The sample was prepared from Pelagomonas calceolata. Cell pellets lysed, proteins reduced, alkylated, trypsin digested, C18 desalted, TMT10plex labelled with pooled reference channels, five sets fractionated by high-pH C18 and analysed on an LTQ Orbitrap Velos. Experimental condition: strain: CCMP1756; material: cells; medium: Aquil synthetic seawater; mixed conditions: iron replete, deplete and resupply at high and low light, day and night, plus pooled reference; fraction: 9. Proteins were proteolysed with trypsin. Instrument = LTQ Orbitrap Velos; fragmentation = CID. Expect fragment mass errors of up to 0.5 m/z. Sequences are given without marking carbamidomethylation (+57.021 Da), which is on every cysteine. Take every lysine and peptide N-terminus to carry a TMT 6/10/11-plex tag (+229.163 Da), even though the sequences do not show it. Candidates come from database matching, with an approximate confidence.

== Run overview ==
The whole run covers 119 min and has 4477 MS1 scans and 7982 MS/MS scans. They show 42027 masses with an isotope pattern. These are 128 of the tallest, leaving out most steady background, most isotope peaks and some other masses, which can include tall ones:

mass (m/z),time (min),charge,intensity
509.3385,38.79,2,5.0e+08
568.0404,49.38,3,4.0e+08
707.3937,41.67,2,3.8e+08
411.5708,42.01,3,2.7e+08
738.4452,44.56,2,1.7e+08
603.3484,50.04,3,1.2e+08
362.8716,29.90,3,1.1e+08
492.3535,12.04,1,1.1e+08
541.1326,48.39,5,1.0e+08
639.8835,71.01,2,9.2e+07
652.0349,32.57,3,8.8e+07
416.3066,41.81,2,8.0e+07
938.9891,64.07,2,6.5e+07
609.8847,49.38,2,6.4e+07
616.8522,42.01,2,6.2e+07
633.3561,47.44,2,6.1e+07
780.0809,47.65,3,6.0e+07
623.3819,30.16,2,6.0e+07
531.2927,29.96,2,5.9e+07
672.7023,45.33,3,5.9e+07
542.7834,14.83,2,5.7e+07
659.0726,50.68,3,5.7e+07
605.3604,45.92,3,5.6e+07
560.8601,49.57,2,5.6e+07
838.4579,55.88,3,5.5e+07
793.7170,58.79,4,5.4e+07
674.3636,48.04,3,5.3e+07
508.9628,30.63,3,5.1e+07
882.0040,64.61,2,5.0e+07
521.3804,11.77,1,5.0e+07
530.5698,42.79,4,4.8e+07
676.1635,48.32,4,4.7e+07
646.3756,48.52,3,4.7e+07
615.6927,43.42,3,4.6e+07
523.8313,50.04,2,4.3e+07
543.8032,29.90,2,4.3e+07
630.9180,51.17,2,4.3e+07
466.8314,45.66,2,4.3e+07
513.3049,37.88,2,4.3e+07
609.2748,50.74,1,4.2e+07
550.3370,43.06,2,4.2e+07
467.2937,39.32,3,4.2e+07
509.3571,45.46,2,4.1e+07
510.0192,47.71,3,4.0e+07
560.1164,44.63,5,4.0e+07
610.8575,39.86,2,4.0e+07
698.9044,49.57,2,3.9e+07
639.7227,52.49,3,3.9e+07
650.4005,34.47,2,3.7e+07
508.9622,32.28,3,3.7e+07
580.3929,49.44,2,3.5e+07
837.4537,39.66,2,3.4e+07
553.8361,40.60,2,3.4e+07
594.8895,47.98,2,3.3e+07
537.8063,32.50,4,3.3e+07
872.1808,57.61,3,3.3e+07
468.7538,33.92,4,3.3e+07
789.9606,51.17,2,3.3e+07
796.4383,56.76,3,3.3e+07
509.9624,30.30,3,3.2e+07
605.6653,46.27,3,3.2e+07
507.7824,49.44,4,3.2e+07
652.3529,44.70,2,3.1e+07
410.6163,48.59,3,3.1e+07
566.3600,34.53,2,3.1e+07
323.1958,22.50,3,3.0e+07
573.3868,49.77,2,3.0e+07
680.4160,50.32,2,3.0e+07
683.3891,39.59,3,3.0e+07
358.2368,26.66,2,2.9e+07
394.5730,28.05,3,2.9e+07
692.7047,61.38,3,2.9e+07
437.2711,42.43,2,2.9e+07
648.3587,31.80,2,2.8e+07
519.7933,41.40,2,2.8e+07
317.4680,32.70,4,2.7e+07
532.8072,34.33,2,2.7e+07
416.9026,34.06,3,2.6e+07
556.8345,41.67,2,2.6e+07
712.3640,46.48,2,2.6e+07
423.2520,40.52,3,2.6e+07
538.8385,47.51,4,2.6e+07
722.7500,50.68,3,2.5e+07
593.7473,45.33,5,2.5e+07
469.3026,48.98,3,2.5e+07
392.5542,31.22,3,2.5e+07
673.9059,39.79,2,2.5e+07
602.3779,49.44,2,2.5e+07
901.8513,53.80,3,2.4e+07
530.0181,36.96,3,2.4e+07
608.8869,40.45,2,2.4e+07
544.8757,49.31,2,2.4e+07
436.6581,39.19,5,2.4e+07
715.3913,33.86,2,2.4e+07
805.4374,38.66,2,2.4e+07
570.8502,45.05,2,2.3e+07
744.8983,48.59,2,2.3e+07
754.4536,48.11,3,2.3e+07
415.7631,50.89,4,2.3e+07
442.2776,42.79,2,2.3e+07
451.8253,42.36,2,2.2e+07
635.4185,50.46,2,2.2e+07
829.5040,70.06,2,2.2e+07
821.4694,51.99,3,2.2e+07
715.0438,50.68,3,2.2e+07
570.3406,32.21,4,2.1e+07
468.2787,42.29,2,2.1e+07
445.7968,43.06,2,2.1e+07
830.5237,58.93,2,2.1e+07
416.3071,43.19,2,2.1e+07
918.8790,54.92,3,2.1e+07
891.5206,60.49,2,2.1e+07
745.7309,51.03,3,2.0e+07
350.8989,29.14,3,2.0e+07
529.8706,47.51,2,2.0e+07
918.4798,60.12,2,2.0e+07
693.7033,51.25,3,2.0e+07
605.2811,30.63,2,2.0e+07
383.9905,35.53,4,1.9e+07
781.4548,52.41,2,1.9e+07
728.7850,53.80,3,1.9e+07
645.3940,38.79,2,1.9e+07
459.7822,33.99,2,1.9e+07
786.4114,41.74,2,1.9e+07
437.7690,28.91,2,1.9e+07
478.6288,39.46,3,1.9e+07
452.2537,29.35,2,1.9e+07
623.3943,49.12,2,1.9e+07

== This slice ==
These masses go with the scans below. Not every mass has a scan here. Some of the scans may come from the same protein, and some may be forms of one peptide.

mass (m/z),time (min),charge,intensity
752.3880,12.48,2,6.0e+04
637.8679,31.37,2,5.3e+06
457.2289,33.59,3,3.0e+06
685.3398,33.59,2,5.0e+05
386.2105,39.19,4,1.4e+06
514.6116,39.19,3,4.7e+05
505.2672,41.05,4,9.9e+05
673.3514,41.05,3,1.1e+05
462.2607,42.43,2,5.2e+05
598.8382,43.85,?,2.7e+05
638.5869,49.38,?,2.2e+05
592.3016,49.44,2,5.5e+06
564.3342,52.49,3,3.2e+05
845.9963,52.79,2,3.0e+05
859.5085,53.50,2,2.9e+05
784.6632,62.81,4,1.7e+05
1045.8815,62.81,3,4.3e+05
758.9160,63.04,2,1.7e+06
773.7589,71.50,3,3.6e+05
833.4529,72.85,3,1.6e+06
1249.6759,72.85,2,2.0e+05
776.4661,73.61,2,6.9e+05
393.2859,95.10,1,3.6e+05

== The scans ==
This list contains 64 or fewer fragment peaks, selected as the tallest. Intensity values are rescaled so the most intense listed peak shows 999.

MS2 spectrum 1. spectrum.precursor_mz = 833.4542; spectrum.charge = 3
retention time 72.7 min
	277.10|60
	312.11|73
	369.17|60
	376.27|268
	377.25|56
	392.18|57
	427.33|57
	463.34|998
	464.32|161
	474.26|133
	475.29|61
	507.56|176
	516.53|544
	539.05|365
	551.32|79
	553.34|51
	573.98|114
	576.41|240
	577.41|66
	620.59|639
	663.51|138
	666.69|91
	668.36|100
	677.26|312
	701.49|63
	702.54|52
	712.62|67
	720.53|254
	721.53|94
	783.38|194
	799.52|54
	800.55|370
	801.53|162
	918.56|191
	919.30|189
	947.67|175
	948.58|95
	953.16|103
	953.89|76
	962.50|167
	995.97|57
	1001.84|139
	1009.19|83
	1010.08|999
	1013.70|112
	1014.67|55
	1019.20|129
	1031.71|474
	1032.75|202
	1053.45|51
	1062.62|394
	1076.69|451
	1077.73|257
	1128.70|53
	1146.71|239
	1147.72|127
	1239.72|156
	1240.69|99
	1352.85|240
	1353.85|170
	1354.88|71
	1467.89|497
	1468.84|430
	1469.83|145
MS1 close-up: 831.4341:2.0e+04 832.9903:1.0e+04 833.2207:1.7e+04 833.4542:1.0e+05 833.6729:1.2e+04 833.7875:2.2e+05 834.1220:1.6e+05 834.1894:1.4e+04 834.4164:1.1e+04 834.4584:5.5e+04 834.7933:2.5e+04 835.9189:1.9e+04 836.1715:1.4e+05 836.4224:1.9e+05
Peak labels: y1 +K = 376.27 | y2 +S = 463.34 | y3 +I = 576.41 | y4 +S = 663.51 | y5 +G = 720.53 | y8 +PVD = 1031.71 | y8²⁺ = 516.53 | y9 +D = 1146.71 | y9²⁺ = 573.98 | b5 = 701.49 | b6 +V = 800.55 | b7 +F = 947.67 | b8 +E = 1076.69 | b8²⁺ = 539.05 | b9 +Y = 1239.72 | b9²⁺ = 620.59 | b10 +L = 1352.85 | b10²⁺ = 677.26 | b11 +D = 1467.89 | b12²⁺ +P = 783.38 | b15²⁺ +VDG = 918.56 | y8-H2O = 1013.70 | y9-H2O = 1128.70 | b16-H2O²⁺ = 953.16 | y1 isotope = 377.25 | y2 isotope = 464.32 | y3 isotope = 577.41 | y5 isotope = 721.53 | b6 isotope = 801.53 | b7 isotope = 948.58 | y8 isotope = 1032.75 | b8 isotope = 1077.73 | y9 isotope = 1147.72 | b9 isotope = 1240.69 | b10 isotope = 1353.85 | b11 isotope = 1468.84
Potential peptides:
1. IATADVFEYLDPVDGSISK (firm, 99%)
Source protein: UTP--glucose-1-phosphate uridylyltransferase (PECAL_5P06530, A0A8J2STQ1)

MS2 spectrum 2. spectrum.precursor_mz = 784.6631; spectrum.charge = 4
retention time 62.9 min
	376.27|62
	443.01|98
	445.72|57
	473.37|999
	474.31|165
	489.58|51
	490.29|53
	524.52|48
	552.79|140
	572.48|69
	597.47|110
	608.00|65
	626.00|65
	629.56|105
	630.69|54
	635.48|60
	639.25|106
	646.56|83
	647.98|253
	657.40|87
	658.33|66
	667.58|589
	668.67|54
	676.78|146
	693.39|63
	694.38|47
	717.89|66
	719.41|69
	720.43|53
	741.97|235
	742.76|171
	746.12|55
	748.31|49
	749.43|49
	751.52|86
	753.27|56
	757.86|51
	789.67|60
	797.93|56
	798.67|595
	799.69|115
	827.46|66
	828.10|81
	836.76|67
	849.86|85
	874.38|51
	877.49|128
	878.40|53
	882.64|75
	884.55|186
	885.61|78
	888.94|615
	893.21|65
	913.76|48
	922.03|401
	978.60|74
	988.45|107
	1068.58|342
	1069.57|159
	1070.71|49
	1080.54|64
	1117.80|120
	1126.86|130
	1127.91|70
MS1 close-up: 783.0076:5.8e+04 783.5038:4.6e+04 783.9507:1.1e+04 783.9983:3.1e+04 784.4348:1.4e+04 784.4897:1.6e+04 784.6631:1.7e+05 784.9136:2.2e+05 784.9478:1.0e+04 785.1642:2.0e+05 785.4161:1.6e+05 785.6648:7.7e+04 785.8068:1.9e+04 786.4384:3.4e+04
Peak labels: y1 +K = 376.27 | y2 +P = 473.37 | y3 +V = 572.48 | y4 +G = 629.56 | y7 +PAS = 884.55 | y7²⁺ = 443.01 | y14²⁺ = 827.46 | y15²⁺ +M = 893.21 | b4 = 693.39 | b6 +AL = 877.49 | b7 +T = 978.60 | b10²⁺ +SGA = 597.47 | b11²⁺ +T = 647.98 | b13²⁺ +GM = 741.97 | b14²⁺ +I = 798.67 | b20²⁺ = 1126.86 | b20-H2O²⁺ = 1117.80 | y2 isotope = 474.31 | y4 isotope = 630.69 | b6 isotope = 878.40 | y7 isotope = 885.61
Potential peptides:
1. NAYDALTSGATGMIPESELTPASGVPK (good, 90%)
Source protein: UTP--glucose-1-phosphate uridylyltransferase (PECAL_5P06530, A0A8J2STQ1)

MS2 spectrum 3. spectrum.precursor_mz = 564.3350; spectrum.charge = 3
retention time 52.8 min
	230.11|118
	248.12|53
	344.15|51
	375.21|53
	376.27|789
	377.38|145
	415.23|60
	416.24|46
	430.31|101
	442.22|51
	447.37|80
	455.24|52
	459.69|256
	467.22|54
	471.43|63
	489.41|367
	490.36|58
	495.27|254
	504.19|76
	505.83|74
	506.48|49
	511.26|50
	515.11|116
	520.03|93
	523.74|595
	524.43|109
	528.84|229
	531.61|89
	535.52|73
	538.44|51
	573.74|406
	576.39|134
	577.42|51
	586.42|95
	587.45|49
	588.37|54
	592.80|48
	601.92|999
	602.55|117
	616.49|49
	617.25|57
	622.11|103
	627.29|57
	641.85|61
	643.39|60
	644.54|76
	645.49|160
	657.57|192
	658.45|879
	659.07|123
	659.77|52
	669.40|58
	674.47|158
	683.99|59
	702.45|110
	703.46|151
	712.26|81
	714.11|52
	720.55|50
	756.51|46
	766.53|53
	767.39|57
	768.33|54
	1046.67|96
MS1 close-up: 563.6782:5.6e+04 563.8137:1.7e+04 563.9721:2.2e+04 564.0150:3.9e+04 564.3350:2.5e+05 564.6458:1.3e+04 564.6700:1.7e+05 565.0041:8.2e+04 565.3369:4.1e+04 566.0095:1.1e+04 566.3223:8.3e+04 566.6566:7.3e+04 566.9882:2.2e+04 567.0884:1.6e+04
Peak labels: y1 +K = 376.27 | y2 +I = 489.41 | y4 +VG = 645.49 | y5 +G = 702.45 | b2 +SL = 430.31 | b4 +LC = 703.46 | b7²⁺ +SGA = 459.69 | b9 +AG = 1046.67 | b9²⁺ = 523.74 | b10²⁺ +V = 573.74 | b11²⁺ +G = 601.92 | b12²⁺ +I = 658.45 | y2-H2O = 471.43 | y6-NH3 = 756.51 | b6-H2O²⁺ = 415.23 | b11-H2O²⁺ = 592.80 | b8²⁺ or y9²⁺ = 495.27 | y1 isotope = 377.38 | y2 isotope = 490.36
Potential peptides:
1. SLLCSGAAGVGIK (firm, 99%)
Source protein: Uncharacterized protein (PECAL_6P15950, A0A8J2SYQ6)

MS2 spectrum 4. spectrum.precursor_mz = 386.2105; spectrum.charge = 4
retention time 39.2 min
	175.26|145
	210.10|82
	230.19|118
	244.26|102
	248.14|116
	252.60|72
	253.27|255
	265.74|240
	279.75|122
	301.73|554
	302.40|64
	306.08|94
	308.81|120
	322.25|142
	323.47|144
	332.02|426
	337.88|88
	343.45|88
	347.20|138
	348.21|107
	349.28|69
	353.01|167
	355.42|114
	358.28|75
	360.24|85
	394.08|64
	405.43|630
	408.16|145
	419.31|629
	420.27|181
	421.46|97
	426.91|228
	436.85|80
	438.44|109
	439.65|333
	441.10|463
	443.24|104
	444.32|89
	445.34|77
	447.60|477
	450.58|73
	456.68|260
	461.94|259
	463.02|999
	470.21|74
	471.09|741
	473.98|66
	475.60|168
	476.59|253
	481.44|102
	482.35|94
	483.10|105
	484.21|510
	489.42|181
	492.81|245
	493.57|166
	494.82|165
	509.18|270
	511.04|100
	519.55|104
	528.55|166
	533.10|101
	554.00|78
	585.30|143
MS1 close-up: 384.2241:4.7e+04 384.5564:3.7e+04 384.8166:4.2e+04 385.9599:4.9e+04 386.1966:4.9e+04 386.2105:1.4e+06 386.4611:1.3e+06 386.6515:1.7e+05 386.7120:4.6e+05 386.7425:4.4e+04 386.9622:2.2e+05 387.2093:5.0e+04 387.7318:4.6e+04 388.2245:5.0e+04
Peak labels: y1 +R = 175.26 | y2 +F = 322.25 | y3 +P = 419.31 | y5²⁺ +SR = 332.02 | y6²⁺ +F = 405.43 | y7²⁺ +M = 471.09 | y8²⁺ +D = 528.55 | b3²⁺ +TRD = 301.73 | b5²⁺ +MF = 441.10 | b6²⁺ +S = 484.21 | b2-NH3 = 470.21 | y3 isotope = 420.27
Potential peptides:
1. TRDMFSRPFR (firm, 99%)
Source protein: 60S ribosomal protein L21 (PCAL00307_LOCUS3491, A0A6U1KHN8)

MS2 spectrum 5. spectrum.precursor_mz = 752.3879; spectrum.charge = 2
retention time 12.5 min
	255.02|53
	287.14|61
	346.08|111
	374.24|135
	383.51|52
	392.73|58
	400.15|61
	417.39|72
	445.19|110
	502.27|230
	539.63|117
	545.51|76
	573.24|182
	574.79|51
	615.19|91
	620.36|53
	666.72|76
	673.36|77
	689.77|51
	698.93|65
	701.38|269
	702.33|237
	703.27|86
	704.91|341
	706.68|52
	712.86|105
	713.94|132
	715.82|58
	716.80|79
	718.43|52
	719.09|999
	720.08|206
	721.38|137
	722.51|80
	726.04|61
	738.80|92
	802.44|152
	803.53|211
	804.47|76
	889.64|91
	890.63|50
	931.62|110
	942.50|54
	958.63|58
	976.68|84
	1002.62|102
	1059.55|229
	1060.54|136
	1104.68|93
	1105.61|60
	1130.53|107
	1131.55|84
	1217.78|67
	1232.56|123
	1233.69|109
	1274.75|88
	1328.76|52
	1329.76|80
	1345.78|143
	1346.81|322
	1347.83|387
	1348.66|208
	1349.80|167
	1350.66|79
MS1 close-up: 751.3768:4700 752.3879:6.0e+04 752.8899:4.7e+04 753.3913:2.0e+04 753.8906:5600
Peak labels: y3 +QPR = 400.15 | y5 +SQ = 615.19 | y6 +S = 702.33 | y7 +T = 803.53 | y9 +AQ = 1002.62 | y10 +G = 1059.55 | y11 +A = 1130.53 | b1 +G = 287.14 | b2 +S = 374.24 | b3 +A = 445.19 | b4 +G = 502.27 | b5 +A = 573.24 | b6 +Q = 701.38 | b7 +T = 802.44 | b10 +SSQ = 1104.68 | b11 +Q = 1232.56 | b12 +P = 1329.76 | a2 = 346.08 | a3 = 417.39 | a6 = 673.36 | y6 isotope = 703.27 | y7 isotope = 804.47 | y10 isotope = 1060.54 | b10 isotope = 1105.61 | y11 isotope = 1131.55 | b11 isotope = 1233.69
Potential peptides:
1. GSAGAQTSSQQPR (firm, 99%)
Source protein: RNA helicase (PCAL00307_LOCUS13473, A0A7S3ZYK6)

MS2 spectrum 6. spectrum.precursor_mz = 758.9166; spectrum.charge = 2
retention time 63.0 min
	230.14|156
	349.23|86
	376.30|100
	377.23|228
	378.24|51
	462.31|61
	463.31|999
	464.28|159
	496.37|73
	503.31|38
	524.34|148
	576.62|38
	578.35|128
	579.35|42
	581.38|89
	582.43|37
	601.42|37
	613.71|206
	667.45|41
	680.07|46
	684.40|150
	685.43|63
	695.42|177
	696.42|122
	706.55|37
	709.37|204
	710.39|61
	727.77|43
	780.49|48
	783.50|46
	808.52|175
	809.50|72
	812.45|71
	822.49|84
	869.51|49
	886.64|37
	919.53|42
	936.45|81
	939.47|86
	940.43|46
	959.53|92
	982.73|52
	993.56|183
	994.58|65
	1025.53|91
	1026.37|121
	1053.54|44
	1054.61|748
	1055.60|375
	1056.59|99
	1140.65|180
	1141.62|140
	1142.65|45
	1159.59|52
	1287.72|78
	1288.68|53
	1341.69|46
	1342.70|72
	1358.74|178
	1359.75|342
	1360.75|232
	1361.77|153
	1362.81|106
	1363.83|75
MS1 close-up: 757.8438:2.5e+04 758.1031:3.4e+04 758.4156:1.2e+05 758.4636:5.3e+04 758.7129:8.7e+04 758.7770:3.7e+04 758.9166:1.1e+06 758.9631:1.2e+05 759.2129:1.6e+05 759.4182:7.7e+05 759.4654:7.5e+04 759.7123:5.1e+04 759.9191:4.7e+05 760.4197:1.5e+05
Peak labels: y1 +K = 376.30 | y2 +S = 463.31 | y3 +D = 578.35 | y4 +M = 709.37 | y5 +L = 822.49 | y6 +N = 936.45 | y7 +G = 993.56 | y8 +F = 1140.65 | b1 +F = 377.23 | b2 +F = 524.34 | b3 +G = 581.38 | b4 +N = 695.42 | b5 +L = 808.52 | b6 +M = 939.47 | b7 +D = 1054.61 | b8 +S = 1141.62 | y6-NH3 = 919.53 | a1 = 349.23 | a2 = 496.37 | a4 = 667.45 | a5 = 780.49 | b1 isotope = 378.24 | y2 isotope = 464.28 | y3 isotope = 579.35 | b3 isotope = 582.43 | y4 isotope = 710.39 | b5 isotope = 809.50 | b6 isotope = 940.43 | y7 isotope = 994.58 | b7 isotope = 1055.60 | b8 isotope = 1142.65
Potential peptides:
1. FFGNLMDSK (firm, 99%)
Source protein: UTP--glucose-1-phosphate uridylyltransferase (PECAL_5P06530, A0A8J2STQ1)

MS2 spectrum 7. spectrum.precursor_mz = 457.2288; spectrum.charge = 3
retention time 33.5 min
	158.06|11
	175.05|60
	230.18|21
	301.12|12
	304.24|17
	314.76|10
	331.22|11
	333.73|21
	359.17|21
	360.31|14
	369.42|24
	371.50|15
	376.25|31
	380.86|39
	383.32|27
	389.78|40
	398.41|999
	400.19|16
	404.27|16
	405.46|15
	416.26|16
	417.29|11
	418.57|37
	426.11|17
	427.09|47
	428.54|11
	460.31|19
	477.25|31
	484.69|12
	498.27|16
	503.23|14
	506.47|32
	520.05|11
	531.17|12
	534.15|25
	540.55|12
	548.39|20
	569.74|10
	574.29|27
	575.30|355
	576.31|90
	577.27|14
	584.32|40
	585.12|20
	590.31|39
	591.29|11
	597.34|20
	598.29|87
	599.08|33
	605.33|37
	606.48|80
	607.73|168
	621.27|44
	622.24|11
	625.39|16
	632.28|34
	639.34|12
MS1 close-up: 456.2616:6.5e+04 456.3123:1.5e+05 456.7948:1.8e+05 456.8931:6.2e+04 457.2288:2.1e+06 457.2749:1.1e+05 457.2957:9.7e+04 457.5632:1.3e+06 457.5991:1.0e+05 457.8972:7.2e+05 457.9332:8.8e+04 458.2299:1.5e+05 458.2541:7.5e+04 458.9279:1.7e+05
Peak labels: y1 +R = 175.05 | y6²⁺ = 398.41 | y8²⁺ +TD = 506.47 | b1 +E = 359.17 | b3 +TD = 575.30 | b4 +G = 632.28 | b8²⁺ = 598.29 | b3 isotope = 576.31
Potential peptides:
1. ETDGMRFER (firm, 99%)
Source protein: RRM domain-containing protein (PECAL_1P25110, A0A8J2S8L0)

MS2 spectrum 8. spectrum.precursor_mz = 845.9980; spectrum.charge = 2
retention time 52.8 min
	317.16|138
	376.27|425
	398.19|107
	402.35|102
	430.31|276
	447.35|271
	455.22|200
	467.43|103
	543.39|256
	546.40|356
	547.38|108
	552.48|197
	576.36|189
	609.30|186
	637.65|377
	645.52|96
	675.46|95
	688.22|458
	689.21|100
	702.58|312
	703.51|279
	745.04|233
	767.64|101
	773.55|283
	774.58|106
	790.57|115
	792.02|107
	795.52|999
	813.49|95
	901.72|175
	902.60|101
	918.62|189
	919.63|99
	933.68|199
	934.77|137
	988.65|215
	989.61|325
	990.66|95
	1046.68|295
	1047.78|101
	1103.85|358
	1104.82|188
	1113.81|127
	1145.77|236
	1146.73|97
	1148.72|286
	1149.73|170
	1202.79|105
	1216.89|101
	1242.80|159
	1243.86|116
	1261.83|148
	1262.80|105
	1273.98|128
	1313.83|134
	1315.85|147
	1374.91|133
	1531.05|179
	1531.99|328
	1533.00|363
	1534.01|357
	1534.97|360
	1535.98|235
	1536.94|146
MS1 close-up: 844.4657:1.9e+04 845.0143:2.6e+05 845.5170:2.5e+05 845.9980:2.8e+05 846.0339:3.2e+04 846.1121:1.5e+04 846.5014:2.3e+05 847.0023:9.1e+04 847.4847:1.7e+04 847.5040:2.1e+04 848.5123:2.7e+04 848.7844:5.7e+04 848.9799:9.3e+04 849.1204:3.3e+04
The same neutral mass as scan 3, at another charge and at about the same time. Recurring here: that scan's b2, b4, b9, y1, y4 and y5.
Peak labels: y1 +K = 376.27 | y3 +GI = 546.40 | y4 +V = 645.52 | y5 +G = 702.58 | y6 +A = 773.55 | y8 +GA = 901.72 | y9 +S = 988.65 | y10 +C = 1148.72 | y11 +L = 1261.83 | y12 +L = 1374.91 | y12²⁺ = 688.22 | b1 +S = 317.16 | b2 +L = 430.31 | b3 +L = 543.39 | b4 +C = 703.51 | b5 +S = 790.57 | b7 +GA = 918.62 | b8 +A = 989.61 | b9 +G = 1046.68 | b10 +V = 1145.77 | b11 +G = 1202.79 | b12 +I = 1315.85 | a2 = 402.35 | a4 = 675.46 | y3 isotope = 547.38 | y6 isotope = 774.58 | y8 isotope = 902.60 | b7 isotope = 919.63 | b8 isotope = 990.66 | b9 isotope = 1047.78 | b10 isotope = 1146.73 | y10 isotope = 1149.73 | y11 isotope = 1262.80
Potential peptides:
1. SLLCSGAAGVGIK (firm, 99%)
Source protein: Uncharacterized protein (PECAL_6P15950, A0A8J2SYQ6)

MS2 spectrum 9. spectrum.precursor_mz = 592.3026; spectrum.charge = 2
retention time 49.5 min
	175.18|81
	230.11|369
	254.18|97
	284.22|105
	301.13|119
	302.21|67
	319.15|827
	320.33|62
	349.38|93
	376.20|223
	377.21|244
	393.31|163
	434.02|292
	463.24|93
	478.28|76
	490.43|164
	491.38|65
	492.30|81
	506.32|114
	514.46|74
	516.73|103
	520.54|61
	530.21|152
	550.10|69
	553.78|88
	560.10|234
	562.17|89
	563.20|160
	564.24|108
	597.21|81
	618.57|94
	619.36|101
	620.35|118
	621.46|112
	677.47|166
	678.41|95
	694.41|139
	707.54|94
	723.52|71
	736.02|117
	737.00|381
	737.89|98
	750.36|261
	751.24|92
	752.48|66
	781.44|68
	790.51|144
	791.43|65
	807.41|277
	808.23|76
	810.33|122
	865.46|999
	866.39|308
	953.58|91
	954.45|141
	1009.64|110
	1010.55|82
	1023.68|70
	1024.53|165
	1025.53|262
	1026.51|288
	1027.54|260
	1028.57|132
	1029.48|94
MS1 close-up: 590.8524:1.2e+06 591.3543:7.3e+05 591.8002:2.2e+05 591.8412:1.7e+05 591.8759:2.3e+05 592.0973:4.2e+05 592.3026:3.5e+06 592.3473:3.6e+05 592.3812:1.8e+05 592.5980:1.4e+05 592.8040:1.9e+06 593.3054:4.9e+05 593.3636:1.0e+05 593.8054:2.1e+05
Peak labels: y1 +R = 175.18 | y3 +GS = 319.15 | y5 +ED = 563.20 | y6 +M = 694.41 | y7 +L = 807.41 | b1 +F = 377.21 | b2 +L = 490.43 | b4 +ME = 750.36 | b5 +D = 865.46 | y3-H2O = 301.13 | b2 isotope = 491.38 | b4 isotope = 751.24 | y7 isotope = 808.23 | b5 isotope = 866.39
Potential peptides:
1. FLMEDGSR (firm, 99%)
Source protein: UTP--glucose-1-phosphate uridylyltransferase (PECAL_5P06530, A0A8J2STQ1)

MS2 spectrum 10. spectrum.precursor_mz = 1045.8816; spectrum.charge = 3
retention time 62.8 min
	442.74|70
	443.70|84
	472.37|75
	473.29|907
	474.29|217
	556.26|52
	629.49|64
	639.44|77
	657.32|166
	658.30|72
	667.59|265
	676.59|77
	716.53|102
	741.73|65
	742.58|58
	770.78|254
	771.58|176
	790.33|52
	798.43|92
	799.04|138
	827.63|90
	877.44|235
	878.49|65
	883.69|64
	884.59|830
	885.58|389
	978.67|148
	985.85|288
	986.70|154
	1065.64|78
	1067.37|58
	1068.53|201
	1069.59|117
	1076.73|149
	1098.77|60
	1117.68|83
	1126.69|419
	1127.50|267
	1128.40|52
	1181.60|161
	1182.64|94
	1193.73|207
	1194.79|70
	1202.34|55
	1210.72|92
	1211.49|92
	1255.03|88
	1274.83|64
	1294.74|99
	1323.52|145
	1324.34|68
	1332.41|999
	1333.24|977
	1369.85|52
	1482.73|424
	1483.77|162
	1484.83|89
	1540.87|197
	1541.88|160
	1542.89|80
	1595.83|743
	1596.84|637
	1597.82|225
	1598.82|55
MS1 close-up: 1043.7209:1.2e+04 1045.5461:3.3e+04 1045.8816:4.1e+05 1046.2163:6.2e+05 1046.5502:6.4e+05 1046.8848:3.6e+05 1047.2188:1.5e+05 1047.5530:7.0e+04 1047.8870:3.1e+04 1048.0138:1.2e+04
Same neutral mass as scan 2, in a different charge state and at about the same time. Recurring here: that scan's b7, b14²⁺, b20²⁺, y2, y4, y7, y7²⁺ and y14²⁺.
Peak labels: y2 +PK = 473.29 | y4 +GV = 629.49 | y5 +S = 716.53 | y7 +PA = 884.59 | y7²⁺ = 442.74 | y9 +LT = 1098.77 | y13 = 1540.87 | y13²⁺ = 770.78 | y14²⁺ +I = 827.63 | b6 = 877.44 | b7 +T = 978.67 | b8 +S = 1065.64 | b10 +GA = 1193.73 | b11 +T = 1294.74 | b13 +GM = 1482.73 | b14 +I = 1595.83 | b14²⁺ = 798.43 | b20²⁺ = 1126.69 | b25²⁺ = 1332.41 | b20-H2O²⁺ = 1117.68 | b22²⁺ or y10-NH3 = 1210.72 | y2 isotope = 474.29 | b6 isotope = 878.49 | y7 isotope = 885.58 | b10 isotope = 1194.79 | b13 isotope = 1483.77 | y13 isotope = 1541.88 | b14 isotope = 1596.84
Potential peptides:
1. NAYDALTSGATGMIPESELTPASGVPK (firm, 99%)
Source protein: UTP--glucose-1-phosphate uridylyltransferase (PECAL_5P06530, A0A8J2STQ1)

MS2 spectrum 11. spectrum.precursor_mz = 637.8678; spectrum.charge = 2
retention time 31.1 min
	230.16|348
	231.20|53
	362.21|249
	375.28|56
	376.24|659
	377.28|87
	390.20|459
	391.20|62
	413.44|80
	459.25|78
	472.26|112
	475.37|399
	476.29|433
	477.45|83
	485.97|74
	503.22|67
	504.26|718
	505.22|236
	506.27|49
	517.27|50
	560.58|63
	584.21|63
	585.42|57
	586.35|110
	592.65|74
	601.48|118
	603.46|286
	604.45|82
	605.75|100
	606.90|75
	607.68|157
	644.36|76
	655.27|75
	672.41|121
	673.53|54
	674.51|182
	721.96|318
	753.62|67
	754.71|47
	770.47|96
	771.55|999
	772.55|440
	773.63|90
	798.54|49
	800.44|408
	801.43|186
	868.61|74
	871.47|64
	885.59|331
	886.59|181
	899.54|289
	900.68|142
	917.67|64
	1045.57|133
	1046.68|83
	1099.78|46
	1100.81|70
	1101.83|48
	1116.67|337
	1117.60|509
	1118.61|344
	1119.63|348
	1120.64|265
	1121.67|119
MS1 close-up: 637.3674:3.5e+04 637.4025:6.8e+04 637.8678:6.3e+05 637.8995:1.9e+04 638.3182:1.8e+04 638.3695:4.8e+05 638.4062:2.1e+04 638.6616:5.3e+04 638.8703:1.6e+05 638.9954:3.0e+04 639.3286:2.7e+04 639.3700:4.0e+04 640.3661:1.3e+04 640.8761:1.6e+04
Peak labels: y1 +K = 376.24 | y2 +V = 475.37 | y3 +Q = 603.46 | y4 +A = 674.51 | y5 +P = 771.55 | y6 +N = 885.59 | b1 +C = 390.20 | b2 +N = 504.26 | b3 +P = 601.48 | b4 +A = 672.41 | b5 +Q = 800.44 | b6 +V = 899.54 | y3-NH3 = 586.35 | y5-H2O = 753.62 | y6-NH3 = 868.61 | b3-NH3 = 584.21 | b4-NH3 = 655.27 | a1 = 362.21 | a2 = 476.29 | a4 = 644.36 | a6 = 871.47 | y1 isotope = 377.28 | b1 isotope = 391.20 | b2 isotope = 505.22 | y3 isotope = 604.45 | b4 isotope = 673.53 | y5 isotope = 772.55 | b5 isotope = 801.43 | y6 isotope = 886.59 | b6 isotope = 900.68
Potential peptides:
1. CNPAQVK (firm, 99%)
Source protein: 60S ribosomal protein L21 (PCAL00307_LOCUS3491, A0A6U1KHN8)

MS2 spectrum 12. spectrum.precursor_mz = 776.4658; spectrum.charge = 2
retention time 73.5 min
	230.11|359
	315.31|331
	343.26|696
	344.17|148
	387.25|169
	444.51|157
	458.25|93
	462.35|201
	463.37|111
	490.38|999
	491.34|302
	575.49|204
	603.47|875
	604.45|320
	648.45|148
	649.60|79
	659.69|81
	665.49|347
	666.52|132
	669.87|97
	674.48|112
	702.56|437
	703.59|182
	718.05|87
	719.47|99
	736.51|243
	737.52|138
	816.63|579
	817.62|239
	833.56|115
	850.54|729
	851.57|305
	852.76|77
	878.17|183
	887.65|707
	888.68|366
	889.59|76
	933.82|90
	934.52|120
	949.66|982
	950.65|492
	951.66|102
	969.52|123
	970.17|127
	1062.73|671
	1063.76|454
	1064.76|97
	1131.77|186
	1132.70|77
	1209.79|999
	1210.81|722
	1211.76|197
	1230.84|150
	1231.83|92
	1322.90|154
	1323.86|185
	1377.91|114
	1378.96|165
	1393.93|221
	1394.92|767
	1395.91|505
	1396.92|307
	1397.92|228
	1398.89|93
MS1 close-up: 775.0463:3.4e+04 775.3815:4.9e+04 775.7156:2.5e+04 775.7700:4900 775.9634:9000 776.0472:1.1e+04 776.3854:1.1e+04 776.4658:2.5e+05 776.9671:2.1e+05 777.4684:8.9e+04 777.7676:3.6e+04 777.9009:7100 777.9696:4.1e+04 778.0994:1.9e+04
Peak labels: y5 = 665.49 | y6 +A = 736.51 | y7 +N = 850.54 | y8 +V = 949.66 | y9 +I = 1062.73 | y10 +F = 1209.79 | b1 +L = 343.26 | b2 +F = 490.38 | b3 +I = 603.47 | b4 +V = 702.56 | b5 +N = 816.63 | b6 +A = 887.65 | b8 +PF = 1131.77 | b9 +V = 1230.84 | b10 +F = 1377.91 | y5-NH3 = 648.45 | y6-NH3 = 719.47 | y7-NH3 = 833.56 | a1 = 315.31 | a2 = 462.35 | a3 = 575.49 | a4 = 674.48 | b2 isotope = 491.34 | b3 isotope = 604.45 | y5-NH3 isotope = 649.60 | y5 isotope = 666.52 | b4 isotope = 703.59 | y6 isotope = 737.52 | b5 isotope = 817.62 | y7 isotope = 851.57 | b6 isotope = 888.68 | y8 isotope = 950.65 | y9 isotope = 1063.76 | b8 isotope = 1132.70 | y10 isotope = 1210.81 | b9 isotope = 1231.83
Potential peptides:
1. LFIVNAPFVFR (firm, 99%)
Source protein: CRAL-TRIO domain-containing protein (PECAL_4P08220, A0A8J2WYJ6)

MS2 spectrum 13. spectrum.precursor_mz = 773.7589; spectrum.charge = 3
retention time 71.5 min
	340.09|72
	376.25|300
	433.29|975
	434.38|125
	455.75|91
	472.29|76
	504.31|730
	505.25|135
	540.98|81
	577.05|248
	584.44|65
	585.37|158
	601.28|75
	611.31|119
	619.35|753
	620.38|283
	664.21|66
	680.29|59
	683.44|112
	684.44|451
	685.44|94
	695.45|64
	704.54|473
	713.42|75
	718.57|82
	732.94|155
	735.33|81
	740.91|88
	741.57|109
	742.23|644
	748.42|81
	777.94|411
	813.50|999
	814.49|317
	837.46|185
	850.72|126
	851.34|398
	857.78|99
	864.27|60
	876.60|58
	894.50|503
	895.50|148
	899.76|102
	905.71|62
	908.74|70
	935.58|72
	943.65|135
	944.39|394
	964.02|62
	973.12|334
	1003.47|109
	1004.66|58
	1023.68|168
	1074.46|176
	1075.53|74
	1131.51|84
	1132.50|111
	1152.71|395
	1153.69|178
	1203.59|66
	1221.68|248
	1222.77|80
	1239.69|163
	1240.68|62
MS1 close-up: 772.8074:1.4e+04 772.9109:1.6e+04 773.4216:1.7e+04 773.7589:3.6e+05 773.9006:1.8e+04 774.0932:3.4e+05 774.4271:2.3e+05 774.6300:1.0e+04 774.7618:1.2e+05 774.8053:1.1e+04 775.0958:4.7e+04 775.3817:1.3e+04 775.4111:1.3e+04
Peak labels: y1 +K = 376.25 | y2 +G = 433.29 | y3 +A = 504.31 | y4 +D = 619.35 | y6 +AF = 837.46 | y7 +G = 894.50 | y8²⁺ +W = 540.98 | y9²⁺ +S = 584.44 | b2 +EI = 472.29 | b3 +I = 585.37 | b4 +V = 684.44 | b5 +E = 813.50 | b6²⁺ +P = 455.75 | b7 +L = 1023.68 | b8 +E = 1152.71 | b8²⁺ = 577.05 | b9 +S = 1239.69 | b10²⁺ +W = 713.42 | b11²⁺ +G = 742.23 | b13²⁺ +AF = 851.34 | b14²⁺ +D = 908.74 | b15²⁺ +A = 944.39 | y4-H2O = 601.28 | y5-H2O = 748.42 | y7-H2O = 876.60 | b9-H2O = 1221.68 | b9-H2O²⁺ = 611.31 | b10-H2O²⁺ = 704.54 | b11-H2O²⁺ = 732.94 | y2 isotope = 434.38 | y3 isotope = 505.25 | b4 isotope = 685.44 | b5 isotope = 814.49 | y7 isotope = 895.50 | b8 isotope = 1153.69 | b9-H2O isotope = 1222.77 | b9 isotope = 1240.68
Potential peptides:
1. EIIVEPLESWGAFDAGK (firm, 99%)
Source protein: NADP-dependent oxidoreductase domain-containing protein (PECAL_6P16110, A0A8J2X499)

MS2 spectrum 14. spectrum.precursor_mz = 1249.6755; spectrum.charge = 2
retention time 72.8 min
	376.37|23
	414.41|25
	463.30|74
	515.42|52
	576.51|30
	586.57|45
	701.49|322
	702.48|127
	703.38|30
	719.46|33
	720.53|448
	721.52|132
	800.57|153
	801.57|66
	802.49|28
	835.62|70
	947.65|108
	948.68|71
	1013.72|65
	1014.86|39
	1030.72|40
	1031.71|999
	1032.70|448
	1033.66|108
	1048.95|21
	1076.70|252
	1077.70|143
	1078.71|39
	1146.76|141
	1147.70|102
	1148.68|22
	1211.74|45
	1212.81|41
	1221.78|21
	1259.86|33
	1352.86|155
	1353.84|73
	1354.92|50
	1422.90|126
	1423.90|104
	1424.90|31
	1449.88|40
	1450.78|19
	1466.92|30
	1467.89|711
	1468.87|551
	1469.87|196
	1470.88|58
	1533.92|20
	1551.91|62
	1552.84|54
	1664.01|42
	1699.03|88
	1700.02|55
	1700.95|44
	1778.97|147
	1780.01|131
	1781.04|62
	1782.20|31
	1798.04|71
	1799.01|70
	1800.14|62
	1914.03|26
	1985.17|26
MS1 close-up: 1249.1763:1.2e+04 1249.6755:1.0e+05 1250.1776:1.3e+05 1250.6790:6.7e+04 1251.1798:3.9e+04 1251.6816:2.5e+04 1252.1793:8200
Same neutral mass as scan 1, in a different charge state and at about the same time. Recurring here: that scan's b10, b11, y1, y2, y3, y5, y8 and y9.
Peak labels: y1 +K = 376.37 | y2 +S = 463.30 | y3 +I = 576.51 | y5 +GS = 720.53 | y6 +D = 835.62 | y8 +PV = 1031.71 | y9 +D = 1146.76 | y10 +L = 1259.86 | y11 +Y = 1422.90 | y12 +E = 1551.91 | y13 +F = 1699.03 | y14 +V = 1798.04 | b2 +IA = 414.41 | b3 +T = 515.42 | b4 +A = 586.57 | b5 +D = 701.49 | b6 +V = 800.57 | b7 +F = 947.65 | b8 +E = 1076.70 | b10 +YL = 1352.86 | b11 +D = 1467.89 | b13 +PV = 1664.01 | b14 +D = 1778.97 | y8-H2O = 1013.72 | y12-H2O = 1533.92 | b9-H2O = 1221.78 | b11-H2O = 1449.88 | a9 = 1211.74 | b5 isotope = 702.48 | y5 isotope = 721.52 | b6 isotope = 801.57 | b7 isotope = 948.68 | y8-H2O isotope = 1014.86 | y8 isotope = 1032.70 | b8 isotope = 1077.70 | y9 isotope = 1147.70 | b10 isotope = 1353.84 | y11 isotope = 1423.90 | b11-H2O isotope = 1450.78 | b11 isotope = 1468.87 | y12 isotope = 1552.84 | y13 isotope = 1700.02 | y14 isotope = 1799.01
Potential peptides:
1. IATADVFEYLDPVDGSISK (firm, 99%)
Source protein: UTP--glucose-1-phosphate uridylyltransferase (PECAL_5P06530, A0A8J2STQ1)

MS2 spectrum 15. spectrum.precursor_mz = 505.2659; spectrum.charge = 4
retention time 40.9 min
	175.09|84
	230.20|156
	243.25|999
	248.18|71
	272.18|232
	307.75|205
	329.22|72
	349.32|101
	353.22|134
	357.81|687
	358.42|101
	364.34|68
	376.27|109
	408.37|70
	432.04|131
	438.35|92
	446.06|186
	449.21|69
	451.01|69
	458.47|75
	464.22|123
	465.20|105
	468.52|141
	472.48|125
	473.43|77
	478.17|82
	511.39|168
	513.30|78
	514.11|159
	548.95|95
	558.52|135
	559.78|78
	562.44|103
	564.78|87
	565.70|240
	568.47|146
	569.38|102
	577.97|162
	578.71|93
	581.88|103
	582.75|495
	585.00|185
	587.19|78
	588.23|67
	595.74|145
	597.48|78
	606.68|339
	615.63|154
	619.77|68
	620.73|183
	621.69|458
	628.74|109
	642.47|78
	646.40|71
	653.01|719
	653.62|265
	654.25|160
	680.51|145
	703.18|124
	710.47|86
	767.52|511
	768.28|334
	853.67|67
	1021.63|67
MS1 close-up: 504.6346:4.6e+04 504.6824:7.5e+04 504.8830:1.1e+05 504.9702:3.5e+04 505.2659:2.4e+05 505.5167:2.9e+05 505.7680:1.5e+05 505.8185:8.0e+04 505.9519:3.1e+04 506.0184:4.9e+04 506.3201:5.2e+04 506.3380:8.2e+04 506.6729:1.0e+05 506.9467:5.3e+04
Peak labels: y1 +R = 175.09 | y2 +P = 272.18 | y4²⁺ +GR = 243.25 | y6²⁺ +ND = 357.81 | y8²⁺ +AD = 451.01 | y10²⁺ +MP = 564.78 | y11²⁺ +Y = 646.40 | y12²⁺ +I = 703.18 | b3²⁺ +IRD = 307.75 | b4²⁺ +I = 364.34 | b5²⁺ +Y = 446.06 | b6 +M = 1021.63 | b6²⁺ = 511.39 | b7²⁺ +P = 559.78 | b8²⁺ +A = 595.74 | b9²⁺ +D = 653.01 | b11²⁺ +ND = 767.52 | b14³⁺ +GRP = 615.63 | b3-NH3 = 597.48
Potential peptides:
1. IRDIYMPADNDGRPR (firm, 98%)
Source protein: RRM domain-containing protein (PECAL_1P25110, A0A8J2S8L0)

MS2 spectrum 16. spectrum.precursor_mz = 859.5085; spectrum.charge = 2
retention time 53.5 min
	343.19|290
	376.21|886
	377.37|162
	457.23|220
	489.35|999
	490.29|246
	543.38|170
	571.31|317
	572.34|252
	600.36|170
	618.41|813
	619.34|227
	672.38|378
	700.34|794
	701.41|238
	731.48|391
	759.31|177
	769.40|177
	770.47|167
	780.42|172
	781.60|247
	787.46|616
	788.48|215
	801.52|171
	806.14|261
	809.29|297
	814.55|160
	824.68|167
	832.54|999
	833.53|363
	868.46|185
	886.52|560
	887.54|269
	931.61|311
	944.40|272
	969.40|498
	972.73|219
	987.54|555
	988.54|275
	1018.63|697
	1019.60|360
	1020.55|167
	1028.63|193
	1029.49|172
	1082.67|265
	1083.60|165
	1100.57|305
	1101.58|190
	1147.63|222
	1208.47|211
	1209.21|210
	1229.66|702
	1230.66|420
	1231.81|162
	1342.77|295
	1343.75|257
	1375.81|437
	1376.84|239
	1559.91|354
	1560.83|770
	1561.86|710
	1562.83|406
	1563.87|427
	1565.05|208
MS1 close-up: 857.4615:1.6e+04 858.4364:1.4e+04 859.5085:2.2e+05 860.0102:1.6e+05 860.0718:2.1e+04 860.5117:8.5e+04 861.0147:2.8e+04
Peak labels: y1 +K = 376.21 | y2 +L = 489.35 | y3 +E = 618.41 | y4 +I = 731.48 | y5 +T = 832.54 | y6 +V = 931.61 | y7 +S = 1018.63 | y8 +E = 1147.63 | y10 +NN = 1375.81 | b1 +L = 343.19 | b2 +N = 457.23 | b3 +N = 571.31 | b4 +E = 700.34 | b5 +S = 787.46 | b6 +V = 886.52 | b7 +T = 987.54 | b8 +I = 1100.57 | b9 +E = 1229.66 | b10 +L = 1342.77 | y3-H2O = 600.36 | y5-H2O = 814.55 | b5-H2O = 769.40 | b6-H2O = 868.46 | b8-H2O = 1082.67 | a3 = 543.38 | a4 = 672.38 | y1 isotope = 377.37 | y2 isotope = 490.29 | y3 isotope = 619.34 | b4 isotope = 701.41 | b5 isotope = 788.48 | y5 isotope = 833.53 | b6 isotope = 887.54 | b7 isotope = 988.54 | y7 isotope = 1019.60 | b8 isotope = 1101.58 | b9 isotope = 1230.66 | b10 isotope = 1343.75 | y10 isotope = 1376.84
Potential peptides:
1. LNNESVTIELK (firm, 99%)
Source protein: Small nuclear ribonucleoprotein Sm D1 (PCAL00307_LOCUS20879, A0A7S4EDH0)

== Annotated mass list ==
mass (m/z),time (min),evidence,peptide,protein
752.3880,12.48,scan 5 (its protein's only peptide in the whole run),GSAGAQTSSQQPR,RNA helicase (A0A7S3ZYK6) (rests on one peptide)
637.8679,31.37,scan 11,CNPAQVK,60S ribosomal protein L21 (A0A6U1KHN8)
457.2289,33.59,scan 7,ETDGMRFER,RRM domain-containing protein (A0A8J2S8L0)
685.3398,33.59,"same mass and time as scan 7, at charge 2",ETDGMRFER,RRM domain-containing protein (A0A8J2S8L0)
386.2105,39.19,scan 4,TRDMFSRPFR,60S ribosomal protein L21 (A0A6U1KHN8)
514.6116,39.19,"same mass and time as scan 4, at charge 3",TRDMFSRPFR,60S ribosomal protein L21 (A0A6U1KHN8)
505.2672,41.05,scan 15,IRDIYMPADNDGRPR,RRM domain-containing protein (A0A8J2S8L0)
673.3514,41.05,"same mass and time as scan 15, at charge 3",IRDIYMPADNDGRPR,RRM domain-containing protein (A0A8J2S8L0)
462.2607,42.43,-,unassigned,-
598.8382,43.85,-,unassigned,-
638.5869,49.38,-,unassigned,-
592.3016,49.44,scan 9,FLMEDGSR,UTP--glucose-1-phosphate uridylyltransferase (A0A8J2STQ1)
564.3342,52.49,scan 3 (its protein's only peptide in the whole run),SLLCSGAAGVGIK,Uncharacterized protein (A0A8J2SYQ6) (rests on one peptide)
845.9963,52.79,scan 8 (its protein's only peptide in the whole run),SLLCSGAAGVGIK,Uncharacterized protein (A0A8J2SYQ6) (rests on one peptide)
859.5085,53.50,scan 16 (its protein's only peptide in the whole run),LNNESVTIELK,Small nuclear ribonucleoprotein Sm D1 (A0A7S4EDH0) (rests on one peptide)
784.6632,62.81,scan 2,NAYDALTSGATGMIPESELTPASGVPK,UTP--glucose-1-phosphate uridylyltransferase (A0A8J2STQ1)
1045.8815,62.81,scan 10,NAYDALTSGATGMIPESELTPASGVPK,UTP--glucose-1-phosphate uridylyltransferase (A0A8J2STQ1)
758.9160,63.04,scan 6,FFGNLMDSK,UTP--glucose-1-phosphate uridylyltransferase (A0A8J2STQ1)
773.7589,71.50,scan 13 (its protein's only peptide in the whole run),EIIVEPLESWGAFDAGK,NADP-dependent oxidoreductase domain-containing protein (A0A8J2X499) (rests on one peptide)
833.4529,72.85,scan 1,IATADVFEYLDPVDGSISK,UTP--glucose-1-phosphate uridylyltransferase (A0A8J2STQ1)
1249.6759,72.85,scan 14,IATADVFEYLDPVDGSISK,UTP--glucose-1-phosphate uridylyltransferase (A0A8J2STQ1)
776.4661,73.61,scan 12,LFIVNAPFVFR,CRAL-TRIO domain-containing protein (A0A8J2WYJ6)
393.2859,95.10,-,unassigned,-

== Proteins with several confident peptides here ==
- Scans 1, 2, 6, 9, 10 and 14: 4 peptides of UTP--glucose-1-phosphate uridylyltransferase (PECAL_5P06530, A0A8J2STQ1). These scans cover residues 27-53, 848-856, 963-981 and 987-994 of its 1057 residues.
- Scans 4 and 11: 2 peptides of 60S ribosomal protein L21 (PCAL00307_LOCUS3491, A0A6U1KHN8). These scans cover residues 11-20 and 44-50 of its 159 residues.
- Scans 7 and 15: 2 peptides of RRM domain-containing protein (PECAL_1P25110, A0A8J2S8L0). These scans cover residues 123-137 and 255-263 of its 272 residues.